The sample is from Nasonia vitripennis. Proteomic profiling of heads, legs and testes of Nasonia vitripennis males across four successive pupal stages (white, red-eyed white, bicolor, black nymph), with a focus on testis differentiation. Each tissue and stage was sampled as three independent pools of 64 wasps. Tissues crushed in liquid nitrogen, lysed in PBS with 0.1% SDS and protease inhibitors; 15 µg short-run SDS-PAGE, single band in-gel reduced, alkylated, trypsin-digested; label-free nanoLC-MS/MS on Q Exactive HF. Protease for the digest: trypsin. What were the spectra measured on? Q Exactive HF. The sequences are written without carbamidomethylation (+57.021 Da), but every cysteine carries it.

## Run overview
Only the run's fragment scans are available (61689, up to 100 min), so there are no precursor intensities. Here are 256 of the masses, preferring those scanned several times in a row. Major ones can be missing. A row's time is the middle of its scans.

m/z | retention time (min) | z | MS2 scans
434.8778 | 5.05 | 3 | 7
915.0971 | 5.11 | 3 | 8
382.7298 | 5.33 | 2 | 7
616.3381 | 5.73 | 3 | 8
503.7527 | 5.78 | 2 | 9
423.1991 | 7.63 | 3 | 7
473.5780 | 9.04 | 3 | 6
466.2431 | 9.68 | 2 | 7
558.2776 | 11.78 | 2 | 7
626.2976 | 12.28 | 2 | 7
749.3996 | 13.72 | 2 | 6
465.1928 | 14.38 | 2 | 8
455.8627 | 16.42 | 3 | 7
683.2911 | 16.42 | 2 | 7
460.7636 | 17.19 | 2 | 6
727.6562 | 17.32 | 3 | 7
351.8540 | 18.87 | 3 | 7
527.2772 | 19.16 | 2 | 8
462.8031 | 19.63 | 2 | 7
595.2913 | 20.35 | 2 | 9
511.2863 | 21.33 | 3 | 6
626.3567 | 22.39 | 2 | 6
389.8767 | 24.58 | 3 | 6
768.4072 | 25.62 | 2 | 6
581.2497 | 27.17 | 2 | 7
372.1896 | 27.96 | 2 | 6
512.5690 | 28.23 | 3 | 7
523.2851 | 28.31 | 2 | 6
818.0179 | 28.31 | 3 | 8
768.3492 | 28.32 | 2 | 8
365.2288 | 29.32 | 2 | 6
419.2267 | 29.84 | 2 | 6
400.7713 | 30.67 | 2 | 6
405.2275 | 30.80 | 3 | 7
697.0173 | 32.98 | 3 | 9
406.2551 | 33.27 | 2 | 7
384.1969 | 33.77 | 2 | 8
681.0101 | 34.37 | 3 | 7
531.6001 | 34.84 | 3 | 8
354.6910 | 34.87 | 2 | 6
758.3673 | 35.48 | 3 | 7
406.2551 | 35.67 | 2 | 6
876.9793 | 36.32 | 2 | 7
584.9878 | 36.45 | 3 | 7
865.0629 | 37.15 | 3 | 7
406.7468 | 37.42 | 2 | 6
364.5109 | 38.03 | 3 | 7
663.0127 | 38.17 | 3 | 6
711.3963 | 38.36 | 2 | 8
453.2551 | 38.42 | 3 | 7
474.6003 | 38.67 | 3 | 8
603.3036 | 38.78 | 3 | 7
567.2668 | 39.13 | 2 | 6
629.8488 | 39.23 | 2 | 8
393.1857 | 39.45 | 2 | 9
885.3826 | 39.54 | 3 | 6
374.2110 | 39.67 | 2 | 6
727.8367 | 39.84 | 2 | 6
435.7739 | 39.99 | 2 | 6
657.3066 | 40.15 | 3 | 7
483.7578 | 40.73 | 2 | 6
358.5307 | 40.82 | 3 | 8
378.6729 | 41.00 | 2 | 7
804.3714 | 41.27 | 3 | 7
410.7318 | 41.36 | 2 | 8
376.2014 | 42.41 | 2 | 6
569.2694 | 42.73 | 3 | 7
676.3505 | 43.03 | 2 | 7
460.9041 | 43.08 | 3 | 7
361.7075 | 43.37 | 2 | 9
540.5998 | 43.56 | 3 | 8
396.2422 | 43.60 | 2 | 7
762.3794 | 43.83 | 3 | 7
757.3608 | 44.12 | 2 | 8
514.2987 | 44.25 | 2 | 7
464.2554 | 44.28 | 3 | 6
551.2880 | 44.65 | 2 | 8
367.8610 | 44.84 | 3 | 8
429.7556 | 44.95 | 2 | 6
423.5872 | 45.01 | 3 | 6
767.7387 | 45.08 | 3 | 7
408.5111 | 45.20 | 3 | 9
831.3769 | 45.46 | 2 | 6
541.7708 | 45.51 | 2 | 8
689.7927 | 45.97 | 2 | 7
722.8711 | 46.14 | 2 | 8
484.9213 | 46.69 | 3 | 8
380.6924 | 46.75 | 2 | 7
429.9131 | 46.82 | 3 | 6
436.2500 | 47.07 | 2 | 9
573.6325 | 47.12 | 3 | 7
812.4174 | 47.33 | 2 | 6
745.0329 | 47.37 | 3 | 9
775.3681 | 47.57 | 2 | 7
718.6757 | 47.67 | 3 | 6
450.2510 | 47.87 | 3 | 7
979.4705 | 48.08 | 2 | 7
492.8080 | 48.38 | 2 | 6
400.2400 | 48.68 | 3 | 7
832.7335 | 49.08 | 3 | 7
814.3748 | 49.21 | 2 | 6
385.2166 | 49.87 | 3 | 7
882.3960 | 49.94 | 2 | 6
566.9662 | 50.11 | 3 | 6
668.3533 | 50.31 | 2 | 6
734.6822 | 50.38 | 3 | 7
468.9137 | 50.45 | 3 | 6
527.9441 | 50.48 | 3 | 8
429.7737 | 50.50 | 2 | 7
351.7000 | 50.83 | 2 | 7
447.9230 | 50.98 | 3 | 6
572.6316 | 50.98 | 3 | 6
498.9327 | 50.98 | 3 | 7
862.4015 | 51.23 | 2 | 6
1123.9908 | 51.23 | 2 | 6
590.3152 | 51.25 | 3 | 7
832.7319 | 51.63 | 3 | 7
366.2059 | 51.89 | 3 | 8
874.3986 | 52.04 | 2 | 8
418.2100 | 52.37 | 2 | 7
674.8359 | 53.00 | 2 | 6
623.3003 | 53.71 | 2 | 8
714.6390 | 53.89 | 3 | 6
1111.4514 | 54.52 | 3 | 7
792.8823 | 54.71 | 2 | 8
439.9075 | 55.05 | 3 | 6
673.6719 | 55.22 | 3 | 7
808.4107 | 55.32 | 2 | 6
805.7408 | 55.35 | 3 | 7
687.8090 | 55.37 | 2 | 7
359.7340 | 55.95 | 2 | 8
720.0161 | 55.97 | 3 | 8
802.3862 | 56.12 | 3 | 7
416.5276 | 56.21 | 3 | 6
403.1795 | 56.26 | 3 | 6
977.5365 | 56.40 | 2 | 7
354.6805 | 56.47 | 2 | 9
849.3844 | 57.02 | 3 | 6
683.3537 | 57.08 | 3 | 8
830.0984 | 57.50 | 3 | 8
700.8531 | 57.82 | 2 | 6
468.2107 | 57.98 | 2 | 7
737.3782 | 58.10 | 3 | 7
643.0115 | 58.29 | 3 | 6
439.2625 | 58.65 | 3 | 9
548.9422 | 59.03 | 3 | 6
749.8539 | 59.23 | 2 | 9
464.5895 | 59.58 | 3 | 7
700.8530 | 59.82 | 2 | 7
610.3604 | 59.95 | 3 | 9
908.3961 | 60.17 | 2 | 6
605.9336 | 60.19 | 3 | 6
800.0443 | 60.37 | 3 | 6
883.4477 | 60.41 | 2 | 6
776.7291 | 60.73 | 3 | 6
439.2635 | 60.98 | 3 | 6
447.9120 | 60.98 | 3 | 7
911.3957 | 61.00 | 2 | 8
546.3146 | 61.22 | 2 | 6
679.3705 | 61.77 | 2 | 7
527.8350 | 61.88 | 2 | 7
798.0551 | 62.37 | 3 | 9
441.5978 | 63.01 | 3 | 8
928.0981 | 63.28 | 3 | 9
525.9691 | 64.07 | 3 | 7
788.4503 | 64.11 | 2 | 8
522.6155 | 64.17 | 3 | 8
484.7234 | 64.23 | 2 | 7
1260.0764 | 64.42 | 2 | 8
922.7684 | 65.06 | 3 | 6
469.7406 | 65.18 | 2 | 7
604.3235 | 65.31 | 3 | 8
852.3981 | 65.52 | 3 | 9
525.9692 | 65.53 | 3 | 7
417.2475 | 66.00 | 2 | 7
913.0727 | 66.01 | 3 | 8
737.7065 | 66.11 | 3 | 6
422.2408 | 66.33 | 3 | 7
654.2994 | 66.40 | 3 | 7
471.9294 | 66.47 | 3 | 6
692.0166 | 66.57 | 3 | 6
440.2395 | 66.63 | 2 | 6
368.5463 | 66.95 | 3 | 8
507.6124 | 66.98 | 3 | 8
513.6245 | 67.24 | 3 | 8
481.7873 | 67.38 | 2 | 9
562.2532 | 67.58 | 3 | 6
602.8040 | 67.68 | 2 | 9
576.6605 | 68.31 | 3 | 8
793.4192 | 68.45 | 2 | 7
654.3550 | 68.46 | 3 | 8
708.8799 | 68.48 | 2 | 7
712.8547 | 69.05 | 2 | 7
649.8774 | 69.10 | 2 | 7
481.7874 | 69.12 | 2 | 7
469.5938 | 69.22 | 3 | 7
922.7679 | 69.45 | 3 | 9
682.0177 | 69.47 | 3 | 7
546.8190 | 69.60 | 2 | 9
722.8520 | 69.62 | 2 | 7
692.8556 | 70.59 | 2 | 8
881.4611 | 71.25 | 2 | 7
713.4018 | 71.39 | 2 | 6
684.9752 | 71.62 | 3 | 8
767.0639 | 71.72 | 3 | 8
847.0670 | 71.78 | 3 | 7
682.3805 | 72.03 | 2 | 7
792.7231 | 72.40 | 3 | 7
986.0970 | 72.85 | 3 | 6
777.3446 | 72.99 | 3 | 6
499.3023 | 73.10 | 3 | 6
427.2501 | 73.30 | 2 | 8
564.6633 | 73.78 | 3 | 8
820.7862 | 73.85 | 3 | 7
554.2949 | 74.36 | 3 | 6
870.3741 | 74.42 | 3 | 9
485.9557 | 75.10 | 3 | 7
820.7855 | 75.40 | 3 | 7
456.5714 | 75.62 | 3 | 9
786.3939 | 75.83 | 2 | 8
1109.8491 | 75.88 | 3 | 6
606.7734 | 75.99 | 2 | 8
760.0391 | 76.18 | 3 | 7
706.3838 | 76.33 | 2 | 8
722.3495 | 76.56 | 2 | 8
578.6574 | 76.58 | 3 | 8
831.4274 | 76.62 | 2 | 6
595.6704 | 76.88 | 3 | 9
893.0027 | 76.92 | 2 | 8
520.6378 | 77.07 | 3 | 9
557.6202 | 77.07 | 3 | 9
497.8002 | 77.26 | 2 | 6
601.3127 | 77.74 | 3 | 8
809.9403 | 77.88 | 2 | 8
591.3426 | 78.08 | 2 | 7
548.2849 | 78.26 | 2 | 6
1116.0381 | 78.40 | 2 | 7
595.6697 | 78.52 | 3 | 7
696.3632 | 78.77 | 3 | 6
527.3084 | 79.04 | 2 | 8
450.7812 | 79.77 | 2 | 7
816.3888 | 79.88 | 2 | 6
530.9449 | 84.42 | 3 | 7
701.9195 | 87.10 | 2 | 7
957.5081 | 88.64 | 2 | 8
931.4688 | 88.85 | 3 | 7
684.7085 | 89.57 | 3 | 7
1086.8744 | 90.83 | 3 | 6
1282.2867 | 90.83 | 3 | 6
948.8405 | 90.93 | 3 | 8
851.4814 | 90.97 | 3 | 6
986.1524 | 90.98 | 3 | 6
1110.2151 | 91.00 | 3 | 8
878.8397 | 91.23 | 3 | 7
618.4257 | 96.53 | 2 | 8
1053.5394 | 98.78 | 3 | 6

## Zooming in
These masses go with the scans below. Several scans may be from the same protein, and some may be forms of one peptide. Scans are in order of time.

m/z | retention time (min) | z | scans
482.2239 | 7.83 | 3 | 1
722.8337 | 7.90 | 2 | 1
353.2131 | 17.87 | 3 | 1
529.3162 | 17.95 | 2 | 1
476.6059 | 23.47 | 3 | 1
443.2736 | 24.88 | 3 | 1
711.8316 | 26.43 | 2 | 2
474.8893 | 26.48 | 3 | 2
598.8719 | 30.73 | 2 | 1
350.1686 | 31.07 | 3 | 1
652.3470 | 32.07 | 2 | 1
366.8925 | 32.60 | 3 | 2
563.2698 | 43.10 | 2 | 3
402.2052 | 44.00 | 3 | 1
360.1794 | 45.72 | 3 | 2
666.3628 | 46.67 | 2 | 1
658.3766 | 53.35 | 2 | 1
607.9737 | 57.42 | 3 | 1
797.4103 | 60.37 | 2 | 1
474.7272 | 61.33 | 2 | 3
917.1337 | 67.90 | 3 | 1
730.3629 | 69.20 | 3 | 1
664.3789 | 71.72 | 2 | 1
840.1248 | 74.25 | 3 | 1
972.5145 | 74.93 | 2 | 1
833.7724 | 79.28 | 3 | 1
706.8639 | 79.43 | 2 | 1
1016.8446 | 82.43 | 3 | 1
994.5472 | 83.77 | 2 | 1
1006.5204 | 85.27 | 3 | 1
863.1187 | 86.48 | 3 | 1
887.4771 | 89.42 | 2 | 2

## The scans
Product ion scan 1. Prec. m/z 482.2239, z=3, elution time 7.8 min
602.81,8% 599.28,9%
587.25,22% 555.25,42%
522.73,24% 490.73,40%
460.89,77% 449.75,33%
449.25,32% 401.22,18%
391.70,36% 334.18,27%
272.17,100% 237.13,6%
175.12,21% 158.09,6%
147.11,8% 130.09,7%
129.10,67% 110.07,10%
Potential peptides:
1. RRPAADDM[Oxidation]DEPR 0.90
Protein: Chitin-binding type-2 domain-containing protein (A0A7M7Q442)
Assignments:
mz,ion
158.09,y1-NH3+
175.12,y1+
272.17,y2+
334.18,b6++
391.70,b7++
401.22,y3+
460.89,p-CH4SO+++
522.73,b9++
587.25,b10++

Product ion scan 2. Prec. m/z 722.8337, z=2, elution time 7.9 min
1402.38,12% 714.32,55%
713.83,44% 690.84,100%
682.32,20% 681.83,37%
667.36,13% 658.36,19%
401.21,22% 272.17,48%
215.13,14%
Potential peptides:
1. RRPAADDM[Oxidation]DEPR 0.90
Protein: Chitin-binding type-2 domain-containing protein (A0A7M7Q442)
Assignments:
mz,ion
272.17,y2+
401.21,y3+
667.36,b6+
690.84,p-CH4SO++
713.83,p-H2O++
714.32,p-NH3++

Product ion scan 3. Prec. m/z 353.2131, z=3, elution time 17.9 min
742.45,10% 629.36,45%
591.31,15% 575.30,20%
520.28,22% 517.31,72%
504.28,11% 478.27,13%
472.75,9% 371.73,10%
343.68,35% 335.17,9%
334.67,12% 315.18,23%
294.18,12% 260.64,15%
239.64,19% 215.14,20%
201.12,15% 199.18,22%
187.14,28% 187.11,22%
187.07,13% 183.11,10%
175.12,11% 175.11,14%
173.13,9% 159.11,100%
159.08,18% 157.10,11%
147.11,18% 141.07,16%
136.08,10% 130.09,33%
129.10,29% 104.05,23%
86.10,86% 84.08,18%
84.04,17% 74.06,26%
Potential peptides:
1. TTILPQKEK 0.90
Protein: alanine transaminase (A0A7M7GC84)
Assignments:
mz,ion
74.06,y1++
84.04,Imm-E-H2O
84.08,Imm-K-NH3
86.10,Imm-L/I
129.10,y1-H2O+
130.09,y1-NH3+
147.11,y1+
175.11,a2+
315.18,y5++
371.73,y6++
629.36,y5+
742.45,y6+

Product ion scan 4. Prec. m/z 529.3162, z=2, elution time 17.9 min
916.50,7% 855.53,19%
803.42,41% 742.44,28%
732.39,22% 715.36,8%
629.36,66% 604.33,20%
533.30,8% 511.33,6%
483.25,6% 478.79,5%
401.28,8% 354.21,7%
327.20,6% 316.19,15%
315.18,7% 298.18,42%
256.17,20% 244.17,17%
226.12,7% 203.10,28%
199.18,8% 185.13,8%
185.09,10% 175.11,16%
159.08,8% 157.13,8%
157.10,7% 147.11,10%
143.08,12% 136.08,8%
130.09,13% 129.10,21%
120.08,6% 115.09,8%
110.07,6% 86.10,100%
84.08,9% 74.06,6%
Same neutral mass as scan 3, in a different charge state and at about the same time. Recurring here: that scan's y1+, y5+, y5++ and y6+.
Potential peptides:
1. TTILPQKEK 0.99
Protein: alanine transaminase (A0A7M7GC84)
Assignments:
mz,ion
74.06,a1+
84.08,Imm-K-NH3
86.10,Imm-L/I
129.10,y1-H2O+
130.09,y1-NH3+
147.11,y1+
175.11,a2+
185.09,b2-H2O+
203.10,b2+
226.12,int(PQ)
298.18,b3-H2O+
315.18,y5++
316.19,b3+
354.21,int(PQK)
478.79,y8++
483.25,int(PQKE)
629.36,y5+
742.44,y6+
855.53,y7+
Further peaks fit a co-eluting peptide: AAIAQASTTPK [z=2] - b2+ 143.08, y2+ 244.17, b3+ 256.17, b4+ 327.20, y5+ 533.30, y6+ 604.33, y7+ 732.39, y8+ 803.42, y9+ 916.50

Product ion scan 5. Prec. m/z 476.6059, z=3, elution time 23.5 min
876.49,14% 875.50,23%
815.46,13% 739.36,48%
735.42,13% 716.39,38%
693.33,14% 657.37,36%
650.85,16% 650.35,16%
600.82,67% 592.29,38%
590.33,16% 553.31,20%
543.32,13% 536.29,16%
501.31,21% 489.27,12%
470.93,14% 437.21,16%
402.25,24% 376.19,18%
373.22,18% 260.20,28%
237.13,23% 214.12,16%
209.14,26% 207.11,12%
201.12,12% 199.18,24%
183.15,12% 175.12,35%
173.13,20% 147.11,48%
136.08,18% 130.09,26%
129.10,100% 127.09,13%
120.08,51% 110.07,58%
Potential peptides:
1. KPNNVPNKFEIK 0.90
Protein: E3 ubiquitin-protein ligase (A0A7M7Q6U0)
Assignments:
mz,ion
120.08,Imm-F
129.10,y1-H2O+
130.09,y1-NH3+
147.11,y1+
260.20,y2+
437.21,b4-NH3+
470.93,p-NH3+++
553.31,b5+
875.50,y7+

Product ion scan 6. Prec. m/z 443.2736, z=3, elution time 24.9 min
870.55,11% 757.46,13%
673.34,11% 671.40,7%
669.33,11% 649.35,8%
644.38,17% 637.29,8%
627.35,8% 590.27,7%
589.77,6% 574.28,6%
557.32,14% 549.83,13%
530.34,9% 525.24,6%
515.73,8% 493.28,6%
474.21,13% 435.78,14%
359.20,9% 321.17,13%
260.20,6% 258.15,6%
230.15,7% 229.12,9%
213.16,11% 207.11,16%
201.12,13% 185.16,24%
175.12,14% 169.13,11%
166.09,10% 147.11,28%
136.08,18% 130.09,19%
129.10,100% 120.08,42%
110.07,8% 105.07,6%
Potential peptides:
1. TKEVLLNNIKR 0.99
Protein: Eukaryotic translation initiation factor 2 subunit 1 (100119627, A0A7M7G423)
Assignments:
mz,ion
175.12,y1+
230.15,b2+
435.78,y7++
530.34,y4+
549.83,y9++
627.35,y5-NH3+
644.38,y5+
757.46,y6+
870.55,y7+

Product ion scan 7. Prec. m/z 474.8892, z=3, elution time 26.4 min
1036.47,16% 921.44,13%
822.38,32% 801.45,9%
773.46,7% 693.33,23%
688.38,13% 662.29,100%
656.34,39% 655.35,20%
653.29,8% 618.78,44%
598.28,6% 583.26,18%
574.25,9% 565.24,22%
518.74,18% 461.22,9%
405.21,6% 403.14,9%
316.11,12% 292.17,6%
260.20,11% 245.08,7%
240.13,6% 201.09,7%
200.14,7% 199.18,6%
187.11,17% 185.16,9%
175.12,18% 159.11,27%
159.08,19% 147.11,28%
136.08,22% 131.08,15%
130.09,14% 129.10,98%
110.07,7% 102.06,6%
Potential peptides:
1. VSAEDVEKCTER 0.99
Protein: Eukaryotic translation initiation factor 2 subunit 1 (100119627, A0A7M7G423)
Assignments:
mz,ion
102.06,Imm-E
131.08,int(SA-CO)
159.08,int(SA)
159.11,a2+
175.12,y1+
187.11,b2+
201.09,int(AE)
240.13,b3-H2O+
245.08,int(ED)
316.11,int(AED)
403.14,int(SAED)
405.21,y3+
461.22,y7++
518.74,y8++
565.24,y4+
574.25,y9-H2O++
583.26,y9++
618.78,y10++
653.29,y11-H2O++
662.29,y11++
693.33,y5+
822.38,y6+
921.44,y7+
1036.47,y8+

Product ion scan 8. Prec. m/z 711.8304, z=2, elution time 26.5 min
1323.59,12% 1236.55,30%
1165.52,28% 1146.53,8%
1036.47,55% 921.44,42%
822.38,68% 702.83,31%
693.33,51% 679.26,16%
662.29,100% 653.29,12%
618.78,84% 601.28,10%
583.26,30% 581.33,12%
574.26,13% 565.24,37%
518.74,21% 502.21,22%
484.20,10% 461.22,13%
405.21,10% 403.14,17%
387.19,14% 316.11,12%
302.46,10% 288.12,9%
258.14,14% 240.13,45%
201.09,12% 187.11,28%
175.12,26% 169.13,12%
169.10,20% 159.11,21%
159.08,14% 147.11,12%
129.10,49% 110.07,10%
The same neutral mass as scan 7, in a different charge state and at about the same time. Recurring here: that scan's y6+, y7+, y7++, y8+, y8++, y9++, y10++ and y11++.
Potential peptides:
1. VSAEDVEKCTER 0.99
Protein: Eukaryotic translation initiation factor 2 subunit 1 (100119627, A0A7M7G423)
Assignments:
mz,ion
159.08,int(SA)
159.11,a2+
169.10,b2-H2O+
175.12,y1+
187.11,b2+
201.09,int(AE)
240.13,b3-H2O+
258.14,b3+
288.12,int(SAE)
316.11,int(AED)
387.19,b4+
403.14,int(SAED)
405.21,y3+
461.22,y7++
484.20,b5-H2O+
502.21,b5+
518.74,y8++
565.24,y4+
574.26,y9-H2O++
583.26,y9++
601.28,b6+
618.78,y10++
653.29,y11-H2O++
662.29,y11++
693.33,y5+
702.83,p-H2O++
822.38,y6+
921.44,y7+
1036.47,y8+
1165.52,y9+
1236.55,y10+
1323.59,y11+

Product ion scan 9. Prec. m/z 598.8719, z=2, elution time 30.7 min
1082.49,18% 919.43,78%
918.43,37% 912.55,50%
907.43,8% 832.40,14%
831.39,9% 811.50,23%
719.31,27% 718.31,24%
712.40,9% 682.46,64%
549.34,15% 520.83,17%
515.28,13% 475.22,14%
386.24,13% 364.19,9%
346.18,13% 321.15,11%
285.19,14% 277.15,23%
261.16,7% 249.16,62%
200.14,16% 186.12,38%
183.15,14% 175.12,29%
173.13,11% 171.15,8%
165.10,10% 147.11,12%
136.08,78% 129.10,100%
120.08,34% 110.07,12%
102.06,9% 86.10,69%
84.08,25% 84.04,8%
Potential peptides:
1. VGKTEPVVVIR 0.99
Protein: Eukaryotic translation initiation factor 2 subunit 1 (100119627, A0A7M7G423)
Assignments:
mz,ion
84.04,Imm-E-H2O
84.08,Imm-K-NH3
86.10,Imm-L/I
102.06,Imm-E
129.10,a2+
175.12,y1+
285.19,b3+
386.24,b4+
515.28,b5+
520.83,y9++
549.34,y10++
682.46,y6+
811.50,y7+
912.55,y8+
Further peaks fit a co-eluting peptide: IYSINEGNER [z=2] - b2+ 277.15, b3+ 364.19, y4+ 475.22, y6+ 718.31, y7+ 831.39, y8+ 918.43

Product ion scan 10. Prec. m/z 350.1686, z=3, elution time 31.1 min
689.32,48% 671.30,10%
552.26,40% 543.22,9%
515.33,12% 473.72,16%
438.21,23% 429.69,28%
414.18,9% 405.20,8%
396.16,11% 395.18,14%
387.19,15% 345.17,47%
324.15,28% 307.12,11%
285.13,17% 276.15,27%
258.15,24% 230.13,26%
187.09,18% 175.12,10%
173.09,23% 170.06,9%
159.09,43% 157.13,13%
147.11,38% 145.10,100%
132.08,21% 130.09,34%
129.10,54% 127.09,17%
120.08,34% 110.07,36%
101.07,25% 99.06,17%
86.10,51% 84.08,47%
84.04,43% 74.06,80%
Potential peptides:
1. TAWHFEEK with an M+1 precursor 0.99
Protein: Eukaryotic translation initiation factor 2 subunit 1 (100119627, A0A7M7G423)
Assignments:
mz,ion
74.06,y1++
84.04,Imm-E-H2O
84.08,Imm-K-NH3
110.07,Imm-H
120.08,Imm-F
129.10,y1-H2O+
130.09,y1-NH3+
145.10,a2+
147.11,y1+
159.09,Imm-W
173.09,b2+
258.15,y2-H2O+
276.15,y2+
285.13,int(HF)
324.15,int(WH)
345.17,y5++
387.19,y3-H2O+
395.18,int(AWH)
396.16,int(HFE-H2O)
405.20,y3+
414.18,int(HFE)
429.69,y6-NH3++
438.21,y6++
473.72,y7++
543.22,int(HFEE)
552.26,y4+
689.32,y5+

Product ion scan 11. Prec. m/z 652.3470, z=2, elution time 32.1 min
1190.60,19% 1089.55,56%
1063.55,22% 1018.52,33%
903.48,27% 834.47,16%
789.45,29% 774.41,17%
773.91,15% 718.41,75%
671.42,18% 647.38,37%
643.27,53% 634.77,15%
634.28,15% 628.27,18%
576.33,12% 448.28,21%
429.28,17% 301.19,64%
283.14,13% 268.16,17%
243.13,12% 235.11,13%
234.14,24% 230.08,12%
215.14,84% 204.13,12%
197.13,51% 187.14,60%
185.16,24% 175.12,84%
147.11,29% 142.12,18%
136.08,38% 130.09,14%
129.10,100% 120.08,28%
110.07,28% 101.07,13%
Potential peptides:
1. ITADNAAAQTLSK 0.99
Protein: FCH and double SH3 domains protein 2 (A0A7M7J2Z3)
Assignments:
mz,ion
101.07,Imm-Q
129.10,y1-H2O+
130.09,y1-NH3+
147.11,y1+
187.14,a2+
197.13,b2-H2O+
215.14,b2+
230.08,int(DN)
234.14,y2+
268.16,b3-H2O+
448.28,y4+
576.33,y5+
647.38,y6+
718.41,y7+
789.45,y8+
903.48,y9+
1018.52,y10+
1089.55,y11+
1190.60,y12+
Further peaks fit a co-eluting peptide: ELDNYEIKPGK [z=2] - y2+ 204.13, b2+ 243.13, y3+ 301.19, y4+ 429.28, y7+ 834.47, y9+ 1063.55

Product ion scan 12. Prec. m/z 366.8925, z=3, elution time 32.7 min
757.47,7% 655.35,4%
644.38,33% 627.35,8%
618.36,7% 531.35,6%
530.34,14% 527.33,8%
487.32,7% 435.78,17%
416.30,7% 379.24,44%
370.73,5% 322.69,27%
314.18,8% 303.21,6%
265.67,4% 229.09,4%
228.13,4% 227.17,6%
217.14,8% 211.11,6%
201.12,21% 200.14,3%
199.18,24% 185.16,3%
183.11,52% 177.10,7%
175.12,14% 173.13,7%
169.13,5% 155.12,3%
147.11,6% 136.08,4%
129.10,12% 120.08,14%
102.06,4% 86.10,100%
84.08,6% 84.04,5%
Compared with scan 6, this peptide measures about 229.14 Da lighter. Recurring here: scan 6's y1+, y4+, y5+, y6+ and y7++.
Potential peptides:
1. EVLLNNIKR 0.99
Protein: Eukaryotic translation initiation factor 2 subunit 1 (100119627, A0A7M7G423)
Assignments:
mz,ion
84.04,Imm-E-H2O
84.08,Imm-K-NH3
86.10,Imm-L/I
102.06,a1+
175.12,y1+
199.18,int(LL-CO)
200.14,y3-NH3++
201.12,a2+
211.11,b2-H2O+
227.17,int(LL)
228.13,int(LN)
229.09,int(NN)
265.67,y4++
303.21,y2+
314.18,y5-NH3++
322.69,y5++
370.73,y6-NH3++
379.24,y6++
416.30,y3+
435.78,y7++
530.34,y4+
627.35,y5-NH3+
644.38,y5+
757.47,y6+

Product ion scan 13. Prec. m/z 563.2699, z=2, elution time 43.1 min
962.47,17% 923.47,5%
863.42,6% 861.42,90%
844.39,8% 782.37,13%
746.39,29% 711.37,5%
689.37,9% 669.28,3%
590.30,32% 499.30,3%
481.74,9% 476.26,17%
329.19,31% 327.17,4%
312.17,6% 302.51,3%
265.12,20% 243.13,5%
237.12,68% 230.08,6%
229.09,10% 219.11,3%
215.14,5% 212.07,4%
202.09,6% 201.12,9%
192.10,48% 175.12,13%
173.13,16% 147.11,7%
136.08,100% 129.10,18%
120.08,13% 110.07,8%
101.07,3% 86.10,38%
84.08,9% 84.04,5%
Potential peptides:
1. NN[Deamidated]ILEDSYR with an M+1 precursor 0.25
2. NNILEDSYR with an M+2 precursor 0.05
Deamidation and a 13C precursor both add about 1 Da.
Protein: E3 ubiquitin-protein ligase (A0A7M7Q6U0), if the peptide is right
Assignments (best match):
mz,ion
84.04,Imm-E-H2O
86.10,Imm-L/I
136.08,Imm-Y
175.12,y1+
202.09,a2+
212.07,b2-H2O+
230.08,b2+
669.28,y5+
782.37,y6+

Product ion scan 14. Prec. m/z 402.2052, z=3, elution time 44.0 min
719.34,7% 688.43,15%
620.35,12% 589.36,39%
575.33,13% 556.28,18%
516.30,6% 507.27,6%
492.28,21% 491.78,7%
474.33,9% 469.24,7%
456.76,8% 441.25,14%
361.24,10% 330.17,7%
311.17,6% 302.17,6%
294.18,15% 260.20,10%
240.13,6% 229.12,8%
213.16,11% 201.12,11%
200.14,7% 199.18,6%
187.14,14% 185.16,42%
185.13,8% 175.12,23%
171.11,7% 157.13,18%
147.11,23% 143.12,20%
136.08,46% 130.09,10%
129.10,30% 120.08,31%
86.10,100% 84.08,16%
Potential peptides:
1. QKASAYDFFK 0.99
Protein: Eukaryotic translation initiation factor 2 subunit 1 (100119627, A0A7M7G423)
Assignments:
mz,ion
84.08,Imm-K-NH3
120.08,b2-H2O++
129.10,y1-H2O+
130.09,y1-NH3+
136.08,Imm-Y
147.11,y1+
240.13,b2-NH3+
294.18,y2+
311.17,b3-NH3+
441.25,y3+
469.24,b5-NH3+
556.28,y4+
719.34,y5+

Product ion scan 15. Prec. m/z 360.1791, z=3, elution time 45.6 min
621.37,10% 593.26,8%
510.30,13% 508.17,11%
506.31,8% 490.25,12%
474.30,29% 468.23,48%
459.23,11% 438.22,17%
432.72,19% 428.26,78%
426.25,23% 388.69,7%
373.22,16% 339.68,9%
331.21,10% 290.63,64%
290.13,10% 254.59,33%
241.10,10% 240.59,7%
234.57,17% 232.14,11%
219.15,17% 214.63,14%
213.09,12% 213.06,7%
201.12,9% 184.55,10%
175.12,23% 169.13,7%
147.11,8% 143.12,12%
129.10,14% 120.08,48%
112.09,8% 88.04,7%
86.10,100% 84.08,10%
Potential peptides: not identified

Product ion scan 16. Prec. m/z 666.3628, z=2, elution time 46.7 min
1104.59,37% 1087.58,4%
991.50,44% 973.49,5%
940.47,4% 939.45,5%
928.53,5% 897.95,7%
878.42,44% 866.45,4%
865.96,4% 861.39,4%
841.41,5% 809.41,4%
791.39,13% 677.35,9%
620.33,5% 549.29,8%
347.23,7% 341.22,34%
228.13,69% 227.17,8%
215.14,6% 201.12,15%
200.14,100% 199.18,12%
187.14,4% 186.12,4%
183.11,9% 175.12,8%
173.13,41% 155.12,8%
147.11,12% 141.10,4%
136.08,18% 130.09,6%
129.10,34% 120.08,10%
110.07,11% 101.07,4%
Potential peptides:
1. NIILSNGASDSIK 0.99
Protein: alanine transaminase (A0A7M7GC84)
Assignments:
mz,ion
129.10,y1-H2O+
130.09,y1-NH3+
147.11,y1+
173.13,int(LS-CO)
183.11,int(LS-H2O)
199.18,int(II-CO)
200.14,a2+
201.12,int(LS)
227.17,int(II)
228.13,b2+
341.22,b3+
347.23,y3+
549.29,y5+
620.33,y6+
677.35,y7+
791.39,y8+
861.39,y9-NH3+
878.42,y9+
973.49,y10-H2O+
991.50,y10+
1104.59,y11+

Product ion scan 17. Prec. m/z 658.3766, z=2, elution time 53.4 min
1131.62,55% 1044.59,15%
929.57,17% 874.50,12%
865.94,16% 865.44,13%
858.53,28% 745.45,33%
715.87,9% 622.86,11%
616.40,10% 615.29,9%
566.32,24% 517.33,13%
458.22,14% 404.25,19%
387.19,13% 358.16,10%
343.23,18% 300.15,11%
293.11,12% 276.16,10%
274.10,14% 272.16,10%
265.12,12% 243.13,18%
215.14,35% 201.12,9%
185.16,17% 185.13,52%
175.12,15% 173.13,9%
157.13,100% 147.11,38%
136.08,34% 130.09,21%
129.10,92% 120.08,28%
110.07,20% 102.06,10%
Potential peptides:
1. ALSDAIEVIKEK 0.99
Protein: Eukaryotic translation initiation factor 2 subunit 1 (100119627, A0A7M7G423)
Assignments:
mz,ion
102.06,Imm-E
129.10,y1-H2O+
130.09,y1-NH3+
147.11,y1+
157.13,a2+
173.13,int(LS-CO)
185.13,b2+
201.12,int(LS)
215.14,int(IE-CO)
243.13,int(IE)
272.16,b3+
274.10,int(SDA)
276.16,y2+
300.15,int(DAI)
387.19,b4+
404.25,y3+
458.22,b5+
517.33,y4+
566.32,y10++
616.40,y5+
622.86,y11++
745.45,y6+
858.53,y7+
929.57,y8+
1044.59,y9+
1131.62,y10+

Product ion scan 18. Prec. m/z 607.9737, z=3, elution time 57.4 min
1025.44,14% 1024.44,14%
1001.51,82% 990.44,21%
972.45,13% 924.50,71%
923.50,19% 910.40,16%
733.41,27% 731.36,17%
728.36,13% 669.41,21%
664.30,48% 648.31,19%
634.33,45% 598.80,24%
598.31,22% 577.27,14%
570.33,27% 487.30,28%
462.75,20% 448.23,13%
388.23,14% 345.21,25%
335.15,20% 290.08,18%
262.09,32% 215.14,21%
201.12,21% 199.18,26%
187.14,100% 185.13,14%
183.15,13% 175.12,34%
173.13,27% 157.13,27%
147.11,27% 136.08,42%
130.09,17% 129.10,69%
Potential peptides:
1. EKYPEVEDVVM[Oxidation]VNVR 0.90
Protein: Eukaryotic translation initiation factor 2 subunit 1 (100119627, A0A7M7G423)
Assignments:
mz,ion
136.08,Imm-Y
175.12,y1+
388.23,y3+
487.30,y4+
570.33,y5-CH4SO+
634.33,y5+
728.36,b6-H2O+
733.41,y6+
990.44,b8+
Further peaks fit a co-eluting peptide: ERQSFFDNMSECIR [z=3] - y3+ 448.23, y4+ 577.27, b5+ 648.31, y5+ 664.30

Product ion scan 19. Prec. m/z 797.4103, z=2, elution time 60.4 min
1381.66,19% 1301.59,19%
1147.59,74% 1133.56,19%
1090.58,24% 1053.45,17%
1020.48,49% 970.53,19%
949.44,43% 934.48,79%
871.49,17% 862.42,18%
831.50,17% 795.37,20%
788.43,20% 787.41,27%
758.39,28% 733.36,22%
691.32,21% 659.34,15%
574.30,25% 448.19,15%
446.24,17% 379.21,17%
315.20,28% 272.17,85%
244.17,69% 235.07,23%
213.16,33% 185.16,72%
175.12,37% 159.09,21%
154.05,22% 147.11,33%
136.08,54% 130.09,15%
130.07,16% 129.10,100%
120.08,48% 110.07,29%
Potential peptides:
1. IVSM[Oxidation]GGVFNVQMAPK 0.99
Protein: Eukaryotic translation initiation factor 2 subunit 1 (100119627, A0A7M7G423)
Assignments:
mz,ion
120.08,Imm-F
129.10,y1-H2O+
130.09,y1-NH3+
147.11,y1+
185.16,a2+
213.16,b2+
235.07,int(SM[Oxidation])
244.17,y2+
315.20,y3+
446.24,y4+
574.30,y5+
659.34,y13-CH4SO++
691.32,y13++
787.41,y7+
934.48,y8+
1090.58,y10+
1147.59,y11+
1381.66,y13+

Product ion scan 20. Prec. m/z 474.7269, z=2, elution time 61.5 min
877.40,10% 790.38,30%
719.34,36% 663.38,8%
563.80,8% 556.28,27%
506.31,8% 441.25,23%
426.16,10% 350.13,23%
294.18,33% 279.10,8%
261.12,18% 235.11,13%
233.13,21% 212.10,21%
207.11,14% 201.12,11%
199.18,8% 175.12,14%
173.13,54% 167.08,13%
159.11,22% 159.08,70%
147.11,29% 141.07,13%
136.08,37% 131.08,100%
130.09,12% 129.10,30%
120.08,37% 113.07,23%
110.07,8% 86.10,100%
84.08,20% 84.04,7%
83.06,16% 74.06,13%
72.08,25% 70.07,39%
Compared with scan 14, this peptide measures about 256.15 Da lighter. The peaks in common include that scan's y1+, y2+, y3+, y4+ and y5+.
Potential peptides:
1. ASAYDFFK 0.99
Protein: Eukaryotic translation initiation factor 2 subunit 1 (100119627, A0A7M7G423)
Assignments:
mz,ion
84.08,Imm-K-NH3
120.08,Imm-F
129.10,y1-H2O+
130.09,y1-NH3+
131.08,a2+
136.08,Imm-Y
141.07,b2-H2O+
147.11,y1+
159.08,b2+
207.11,int(AY-CO)
212.10,b3-H2O+
235.11,int(AY)
279.10,int(YD)
294.18,y2+
350.13,int(AYD)
426.16,int(YDF)
441.25,y3+
556.28,y4+
719.34,y5+
790.38,y6+
877.40,y7+

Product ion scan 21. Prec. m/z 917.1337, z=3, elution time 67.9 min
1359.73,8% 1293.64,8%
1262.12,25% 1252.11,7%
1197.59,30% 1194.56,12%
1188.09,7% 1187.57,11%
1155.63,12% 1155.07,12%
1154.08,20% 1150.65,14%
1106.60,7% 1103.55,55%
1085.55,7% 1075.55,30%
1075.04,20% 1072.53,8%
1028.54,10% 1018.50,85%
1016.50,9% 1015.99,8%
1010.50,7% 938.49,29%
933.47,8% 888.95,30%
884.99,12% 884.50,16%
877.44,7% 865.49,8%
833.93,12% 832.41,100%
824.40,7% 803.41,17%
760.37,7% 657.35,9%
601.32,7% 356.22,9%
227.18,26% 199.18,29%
Potential peptides:
1. LLESTGICVIPGSGFGQRPGTYHFR 0.90
Protein: alanine transaminase (A0A7M7GC84)
Assignments:
mz,ion
199.18,a2+
227.18,b2+
356.22,b3+
601.32,b6+
832.41,y15++
877.44,y7+
888.95,y16++
938.49,y17++
1016.50,y8-NH3+
1018.50,y18++
1075.04,y19++
1075.55,y19++ isotope
1103.55,y20++
1154.08,y21++
1197.59,y22++
1262.12,y23++

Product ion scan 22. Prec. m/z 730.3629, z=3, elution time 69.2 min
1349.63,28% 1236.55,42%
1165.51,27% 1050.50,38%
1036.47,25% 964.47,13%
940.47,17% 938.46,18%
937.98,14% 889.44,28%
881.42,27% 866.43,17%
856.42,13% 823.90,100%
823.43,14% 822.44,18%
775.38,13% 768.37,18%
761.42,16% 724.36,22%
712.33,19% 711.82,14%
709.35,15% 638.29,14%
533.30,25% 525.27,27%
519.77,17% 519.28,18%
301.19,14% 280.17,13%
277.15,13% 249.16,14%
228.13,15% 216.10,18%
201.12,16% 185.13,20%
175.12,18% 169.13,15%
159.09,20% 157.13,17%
Potential peptides:
1. QSVLDPSILAECDLDERTK 0.99
Protein: Eukaryotic translation initiation factor 2 subunit 1 (100119627, A0A7M7G423)
Assignments:
mz,ion
157.13,int(LA-CO)
185.13,int(LA)
201.12,int(SI)
216.10,b2+
525.27,b5-H2O+
533.30,y4+
709.35,b7-H2O+
724.36,p-H2O+++
761.42,y6+
775.38,y13++
822.44,b8-H2O+
823.90,y14++
881.42,y15++
1036.47,y8+
1165.51,y9+
1236.55,y10+
1349.63,y11+

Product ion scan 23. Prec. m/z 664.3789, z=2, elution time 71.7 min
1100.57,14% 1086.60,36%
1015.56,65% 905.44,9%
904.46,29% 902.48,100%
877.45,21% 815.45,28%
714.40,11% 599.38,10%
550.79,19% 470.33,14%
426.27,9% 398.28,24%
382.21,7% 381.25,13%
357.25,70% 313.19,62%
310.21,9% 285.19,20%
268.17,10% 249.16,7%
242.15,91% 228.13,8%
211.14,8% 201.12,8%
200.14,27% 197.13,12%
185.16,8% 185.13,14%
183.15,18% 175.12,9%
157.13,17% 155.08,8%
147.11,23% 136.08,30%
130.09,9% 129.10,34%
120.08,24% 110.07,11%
Potential peptides:
1. AGLALSTDELPIK 0.99
Protein: Eukaryotic translation initiation factor 2 subunit 1 (100119627, A0A7M7G423)
Assignments:
mz,ion
129.10,y1-H2O+
130.09,y1-NH3+
147.11,y1+
157.13,int(LA-CO)
183.15,int(LP-CO)
185.13,int(LA)
201.12,int(LS)
211.14,int(LP)
242.15,b3+
285.19,a4+
313.19,b4+
357.25,y3+
398.28,a5+
426.27,b5+
470.33,y4+
599.38,y5+
714.40,y6+
815.45,y7+
902.48,y8+
1015.56,y9+
1086.60,y10+

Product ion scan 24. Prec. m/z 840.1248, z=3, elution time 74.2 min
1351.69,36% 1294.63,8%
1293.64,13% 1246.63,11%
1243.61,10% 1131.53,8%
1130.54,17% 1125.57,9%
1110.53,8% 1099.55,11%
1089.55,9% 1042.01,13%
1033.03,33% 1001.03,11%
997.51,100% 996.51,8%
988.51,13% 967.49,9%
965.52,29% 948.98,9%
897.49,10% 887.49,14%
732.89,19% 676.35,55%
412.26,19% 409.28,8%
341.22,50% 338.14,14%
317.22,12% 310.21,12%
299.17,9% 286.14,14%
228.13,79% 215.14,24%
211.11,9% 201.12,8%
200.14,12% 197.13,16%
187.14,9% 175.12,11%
Potential peptides:
1. INLIAPPLYVM[Oxidation]TTSTPEKTDGLK 0.90
Protein: Eukaryotic translation initiation factor 2 subunit 1 (100119627, A0A7M7G423)
Assignments:
mz,ion
200.14,a2+
211.11,b2-NH3+
228.13,b2+
286.14,int(STP)
317.22,y3+
341.22,b3+
412.26,int(NLIA)
887.49,y8+
948.98,y17++
965.52,y18-CH4SO++
997.51,y18++
1001.03,y19-CH4SO++
1033.03,y19++

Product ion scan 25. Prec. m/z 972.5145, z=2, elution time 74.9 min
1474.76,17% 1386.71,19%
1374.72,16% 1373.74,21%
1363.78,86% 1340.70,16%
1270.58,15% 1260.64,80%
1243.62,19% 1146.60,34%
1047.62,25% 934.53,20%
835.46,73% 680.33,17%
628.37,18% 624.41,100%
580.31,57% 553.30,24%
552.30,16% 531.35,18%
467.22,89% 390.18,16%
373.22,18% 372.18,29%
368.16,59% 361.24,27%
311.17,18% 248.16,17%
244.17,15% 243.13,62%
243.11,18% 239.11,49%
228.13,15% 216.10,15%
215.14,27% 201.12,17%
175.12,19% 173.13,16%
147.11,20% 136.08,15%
Potential peptides:
1. LELNTINGNETVDAVLTK 0.99
Protein: E3 ubiquitin-protein ligase (A0A7M7Q6U0)
Assignments:
mz,ion
147.11,y1+
215.14,a2+
243.13,b2+
248.16,y2+
361.24,y3+
531.35,y5+
553.30,b5-H2O+
628.37,y6-H2O+
1146.60,y11+
1243.62,y12-NH3+
1260.64,y12+
1373.74,y13+
1474.76,y14+

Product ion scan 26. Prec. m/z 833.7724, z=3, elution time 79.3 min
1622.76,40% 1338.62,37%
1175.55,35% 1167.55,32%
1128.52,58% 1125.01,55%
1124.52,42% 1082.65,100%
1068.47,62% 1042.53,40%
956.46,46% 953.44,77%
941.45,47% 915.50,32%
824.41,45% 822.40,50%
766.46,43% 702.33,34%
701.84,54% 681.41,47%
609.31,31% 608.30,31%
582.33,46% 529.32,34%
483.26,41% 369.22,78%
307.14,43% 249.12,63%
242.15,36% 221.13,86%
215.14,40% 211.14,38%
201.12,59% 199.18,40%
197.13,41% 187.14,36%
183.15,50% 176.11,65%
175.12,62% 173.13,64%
Potential peptides:
1. SISATLCPTVVGQAAM[Oxidation]DVVVNPPR with an M+1 precursor 0.85
Protein: alanine transaminase (A0A7M7GC84)
Assignments:
mz,ion
173.13,a2+
175.12,y1+
201.12,b2+
369.22,y3+
483.26,y4+
582.33,y5+
1042.53,y9+

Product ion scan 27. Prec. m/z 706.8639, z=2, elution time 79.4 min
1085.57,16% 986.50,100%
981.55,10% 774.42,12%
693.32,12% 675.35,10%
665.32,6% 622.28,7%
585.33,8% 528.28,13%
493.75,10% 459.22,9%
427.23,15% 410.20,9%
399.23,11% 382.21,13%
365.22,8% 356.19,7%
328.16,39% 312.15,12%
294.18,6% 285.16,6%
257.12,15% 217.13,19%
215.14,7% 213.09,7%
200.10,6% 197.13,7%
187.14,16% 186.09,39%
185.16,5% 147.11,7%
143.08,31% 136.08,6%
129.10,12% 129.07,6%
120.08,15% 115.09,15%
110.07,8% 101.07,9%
Potential peptides:
1. AAGQVPDVFYAFK 0.99
Protein: alanine transaminase (A0A7M7GC84)
Assignments:
mz,ion
101.07,Imm-Q
115.09,a2+
120.08,Imm-F
129.07,int(AG)
129.10,y1-H2O+
136.08,Imm-Y
143.08,b2+
147.11,y1+
186.09,int(GQ)
197.13,int(VP)
200.10,b3+
213.09,int(PD)
257.12,int(AGQ)
285.16,int(GQV)
294.18,y2+
312.15,int(VPD)
328.16,b4+
356.19,int(AGQV)
365.22,y3+
399.23,a5+
410.20,b5-NH3+
427.23,b5+
459.22,int(PDVF)
493.75,y8++
528.28,y4+
622.28,b7-NH3+
675.35,y5+
693.32,int(PDVFYA)
774.42,y6+
986.50,y8+
1085.57,y9+

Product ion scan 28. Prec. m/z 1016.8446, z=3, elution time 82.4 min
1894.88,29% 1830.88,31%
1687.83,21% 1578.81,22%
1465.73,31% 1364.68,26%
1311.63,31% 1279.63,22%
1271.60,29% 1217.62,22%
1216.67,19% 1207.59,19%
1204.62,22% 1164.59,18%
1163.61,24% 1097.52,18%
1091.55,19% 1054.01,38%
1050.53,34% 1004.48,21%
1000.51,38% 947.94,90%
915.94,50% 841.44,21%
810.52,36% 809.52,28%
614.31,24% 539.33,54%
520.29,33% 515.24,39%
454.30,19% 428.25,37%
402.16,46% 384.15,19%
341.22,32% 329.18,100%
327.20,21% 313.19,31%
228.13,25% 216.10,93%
Potential peptides:
1. SQLVVDTLNAIPGFHANPAM[Oxidation]GAM[Oxidation]YVFPR 0.60
Protein: alanine transaminase (A0A7M7GC84), if the peptide is right
Assignments:
mz,ion
216.10,b2+
329.18,b3+
341.22,int(QLV)
428.25,b4+
915.94,y17-CH4SO++
947.94,y17++
1004.48,y18++
1207.59,y11-CH4SO+
1271.60,y11+
1830.88,y17-CH4SO+
1894.88,y17+

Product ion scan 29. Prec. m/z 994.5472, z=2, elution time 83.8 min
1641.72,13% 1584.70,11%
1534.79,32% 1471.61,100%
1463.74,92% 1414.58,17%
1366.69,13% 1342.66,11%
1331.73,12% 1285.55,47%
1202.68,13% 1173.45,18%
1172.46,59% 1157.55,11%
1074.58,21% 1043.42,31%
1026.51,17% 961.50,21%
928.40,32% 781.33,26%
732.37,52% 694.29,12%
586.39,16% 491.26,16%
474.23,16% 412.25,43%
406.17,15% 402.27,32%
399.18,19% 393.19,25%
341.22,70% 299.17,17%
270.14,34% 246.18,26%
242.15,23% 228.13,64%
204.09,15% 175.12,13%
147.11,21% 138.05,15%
Against scan 24, the neutral mass is about 530.27 Da lighter. The peaks in common include scan 24's b2+ and b3+. Shifted by that mass, divided by the ion's charge: that scan's y18++ to 732.37 (y13++ here).
Potential peptides:
1. INLIAPPLYVMTTSTPEK 0.90
Protein: Eukaryotic translation initiation factor 2 subunit 1 (100119627, A0A7M7G423)
Assignments:
mz,ion
147.11,y1+
228.13,b2+
341.22,b3+
412.25,int(NLIA)
732.37,y13++
1366.69,y12+
1463.74,y13+
1534.79,y14+
Further peaks fit a co-eluting peptide: FSNGLGEIEDFSWDSMR [z=2] - y1+ 175.12, y3+ 393.19, b4+ 406.17, y5+ 694.29, y6+ 781.33, y7+ 928.40, y8+ 1043.42, y9+ 1172.46, y10+ 1285.55, y11+ 1414.58, y12+ 1471.61, y13+ 1584.70, y14+ 1641.72

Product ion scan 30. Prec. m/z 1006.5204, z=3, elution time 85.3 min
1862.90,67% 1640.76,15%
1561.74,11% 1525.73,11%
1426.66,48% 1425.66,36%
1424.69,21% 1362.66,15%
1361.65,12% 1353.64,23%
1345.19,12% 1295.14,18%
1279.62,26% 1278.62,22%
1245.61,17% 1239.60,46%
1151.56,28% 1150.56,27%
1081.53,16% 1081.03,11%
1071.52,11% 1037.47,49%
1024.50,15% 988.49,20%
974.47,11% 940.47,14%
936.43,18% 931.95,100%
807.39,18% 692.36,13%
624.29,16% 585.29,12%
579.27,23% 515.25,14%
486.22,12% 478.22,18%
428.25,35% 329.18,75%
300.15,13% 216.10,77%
Potential peptides:
1. SQLVVDTLNAIPGFHANPAMGAMYVFPR with an M+1 precursor 0.90
Protein: alanine transaminase (A0A7M7GC84)
Assignments:
mz,ion
216.10,b2+
329.18,b3+
428.25,b4+
624.29,int(PGFHAN)
931.95,y17++
940.47,y8+
988.49,y18++
1071.52,y9+
1081.03,y20++
1081.53,y20++ isotope
1239.60,y11+
1245.61,y23++
1295.14,y24++
1353.64,y12+
1424.69,y13+
1561.74,y14+
1862.90,y17+

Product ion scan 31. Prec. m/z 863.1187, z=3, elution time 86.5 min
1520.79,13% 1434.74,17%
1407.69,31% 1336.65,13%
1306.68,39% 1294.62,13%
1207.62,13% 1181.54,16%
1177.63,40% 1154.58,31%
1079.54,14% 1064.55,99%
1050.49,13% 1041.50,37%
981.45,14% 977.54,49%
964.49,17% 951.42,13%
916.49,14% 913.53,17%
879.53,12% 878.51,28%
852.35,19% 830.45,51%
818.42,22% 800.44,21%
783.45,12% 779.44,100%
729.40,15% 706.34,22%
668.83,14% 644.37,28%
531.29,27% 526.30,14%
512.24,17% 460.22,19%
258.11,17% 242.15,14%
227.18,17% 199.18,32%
Potential peptides: unknown

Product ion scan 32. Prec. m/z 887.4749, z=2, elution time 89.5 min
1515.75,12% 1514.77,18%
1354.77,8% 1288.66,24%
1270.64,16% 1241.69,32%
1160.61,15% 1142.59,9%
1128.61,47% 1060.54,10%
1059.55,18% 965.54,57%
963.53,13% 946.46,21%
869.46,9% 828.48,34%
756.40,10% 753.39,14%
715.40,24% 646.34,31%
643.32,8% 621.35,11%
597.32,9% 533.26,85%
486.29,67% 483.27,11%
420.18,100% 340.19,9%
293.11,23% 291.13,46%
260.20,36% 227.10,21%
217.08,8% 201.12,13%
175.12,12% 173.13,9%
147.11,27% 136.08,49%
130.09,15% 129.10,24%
Potential peptides:
1. LAAVEIFQQQIADEAK 0.60
Protein: FCH and double SH3 domains protein 2 (A0A7M7J2Z3), if the peptide is right
Assignments:
mz,ion
129.10,y1-H2O+
130.09,y1-NH3+
147.11,y1+
201.12,y2-NH3+
533.26,y5+
646.34,y6+
1128.61,b10+
1241.69,b11+

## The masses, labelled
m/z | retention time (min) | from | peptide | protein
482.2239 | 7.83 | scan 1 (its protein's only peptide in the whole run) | RRPAADDM[Oxidation]DEPR | Chitin-binding type-2 domain-containing protein (A0A7M7Q442) (rests on one peptide)
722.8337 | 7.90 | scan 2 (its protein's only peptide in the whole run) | RRPAADDM[Oxidation]DEPR | Chitin-binding type-2 domain-containing protein (A0A7M7Q442) (rests on one peptide)
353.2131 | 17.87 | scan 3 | TTILPQKEK | alanine transaminase (A0A7M7GC84)
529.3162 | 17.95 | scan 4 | TTILPQKEK | alanine transaminase (A0A7M7GC84)
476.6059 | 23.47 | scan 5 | KPNNVPNKFEIK | E3 ubiquitin-protein ligase (A0A7M7Q6U0)
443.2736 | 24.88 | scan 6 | TKEVLLNNIKR | Eukaryotic translation initiation factor 2 subunit 1 (A0A7M7G423)
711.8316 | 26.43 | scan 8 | VSAEDVEKCTER | Eukaryotic translation initiation factor 2 subunit 1 (A0A7M7G423)
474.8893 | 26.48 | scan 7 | VSAEDVEKCTER | Eukaryotic translation initiation factor 2 subunit 1 (A0A7M7G423)
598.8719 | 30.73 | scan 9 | VGKTEPVVVIR | Eukaryotic translation initiation factor 2 subunit 1 (A0A7M7G423)
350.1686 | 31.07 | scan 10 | TAWHFEEK with an M+1 precursor | Eukaryotic translation initiation factor 2 subunit 1 (A0A7M7G423)
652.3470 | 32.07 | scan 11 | ITADNAAAQTLSK | FCH and double SH3 domains protein 2 (A0A7M7J2Z3)
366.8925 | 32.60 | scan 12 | EVLLNNIKR | Eukaryotic translation initiation factor 2 subunit 1 (A0A7M7G423)
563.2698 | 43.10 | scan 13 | NN[Deamidated]ILEDSYR with an M+1 precursor (only a guess) | E3 ubiquitin-protein ligase (A0A7M7Q6U0), if the peptide is right
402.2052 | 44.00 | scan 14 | QKASAYDFFK | Eukaryotic translation initiation factor 2 subunit 1 (A0A7M7G423)
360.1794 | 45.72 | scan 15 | unknown | -
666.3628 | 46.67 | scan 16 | NIILSNGASDSIK | alanine transaminase (A0A7M7GC84)
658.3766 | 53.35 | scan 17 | ALSDAIEVIKEK | Eukaryotic translation initiation factor 2 subunit 1 (A0A7M7G423)
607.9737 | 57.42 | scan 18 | EKYPEVEDVVM[Oxidation]VNVR | Eukaryotic translation initiation factor 2 subunit 1 (A0A7M7G423)
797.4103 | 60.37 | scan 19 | IVSM[Oxidation]GGVFNVQMAPK | Eukaryotic translation initiation factor 2 subunit 1 (A0A7M7G423)
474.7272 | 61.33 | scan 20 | ASAYDFFK | Eukaryotic translation initiation factor 2 subunit 1 (A0A7M7G423)
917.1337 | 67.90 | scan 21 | LLESTGICVIPGSGFGQRPGTYHFR | alanine transaminase (A0A7M7GC84)
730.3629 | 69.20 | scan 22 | QSVLDPSILAECDLDERTK | Eukaryotic translation initiation factor 2 subunit 1 (A0A7M7G423)
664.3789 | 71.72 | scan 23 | AGLALSTDELPIK | Eukaryotic translation initiation factor 2 subunit 1 (A0A7M7G423)
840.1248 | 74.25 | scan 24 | INLIAPPLYVM[Oxidation]TTSTPEKTDGLK | Eukaryotic translation initiation factor 2 subunit 1 (A0A7M7G423)
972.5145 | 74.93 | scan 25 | LELNTINGNETVDAVLTK | E3 ubiquitin-protein ligase (A0A7M7Q6U0)
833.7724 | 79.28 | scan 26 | SISATLCPTVVGQAAM[Oxidation]DVVVNPPR with an M+1 precursor | alanine transaminase (A0A7M7GC84)
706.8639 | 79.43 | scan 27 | AAGQVPDVFYAFK | alanine transaminase (A0A7M7GC84)
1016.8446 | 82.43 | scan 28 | SQLVVDTLNAIPGFHANPAM[Oxidation]GAM[Oxidation]YVFPR (uncertain) | alanine transaminase (A0A7M7GC84), if the peptide is right
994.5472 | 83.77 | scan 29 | INLIAPPLYVMTTSTPEK | Eukaryotic translation initiation factor 2 subunit 1 (A0A7M7G423)
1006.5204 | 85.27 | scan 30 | SQLVVDTLNAIPGFHANPAMGAMYVFPR with an M+1 precursor | alanine transaminase (A0A7M7GC84)
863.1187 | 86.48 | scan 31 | unknown | -
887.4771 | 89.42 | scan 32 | LAAVEIFQQQIADEAK (uncertain) | FCH and double SH3 domains protein 2 (A0A7M7J2Z3), if the peptide is right

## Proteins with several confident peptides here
- Scans 3, 4, 16, 21, 26, 27 and 30: 6 peptides of alanine transaminase (A0A7M7GC84). These scans cover residues 213-225, 402-425, 449-476 and 489-535 of its 555 residues. Scan 28 may belong here too.
- Scans 5 and 25: 2 peptides of E3 ubiquitin-protein ligase (A0A7M7Q6U0). These scans cover residues 87-104 and 512-523 of its 877 residues. Scan 13 may belong here too.
- Scans 6, 7, 8, 9, 10, 12, 14, 17, 18, 19, 20, 22, 23, 24 and 29: 14 peptides of Eukaryotic translation initiation factor 2 subunit 1 (100119627, A0A7M7G423). These scans cover residues 10-24, 64-74, 89-100, 133-140, 144-181 and 213-275 of its 334 residues.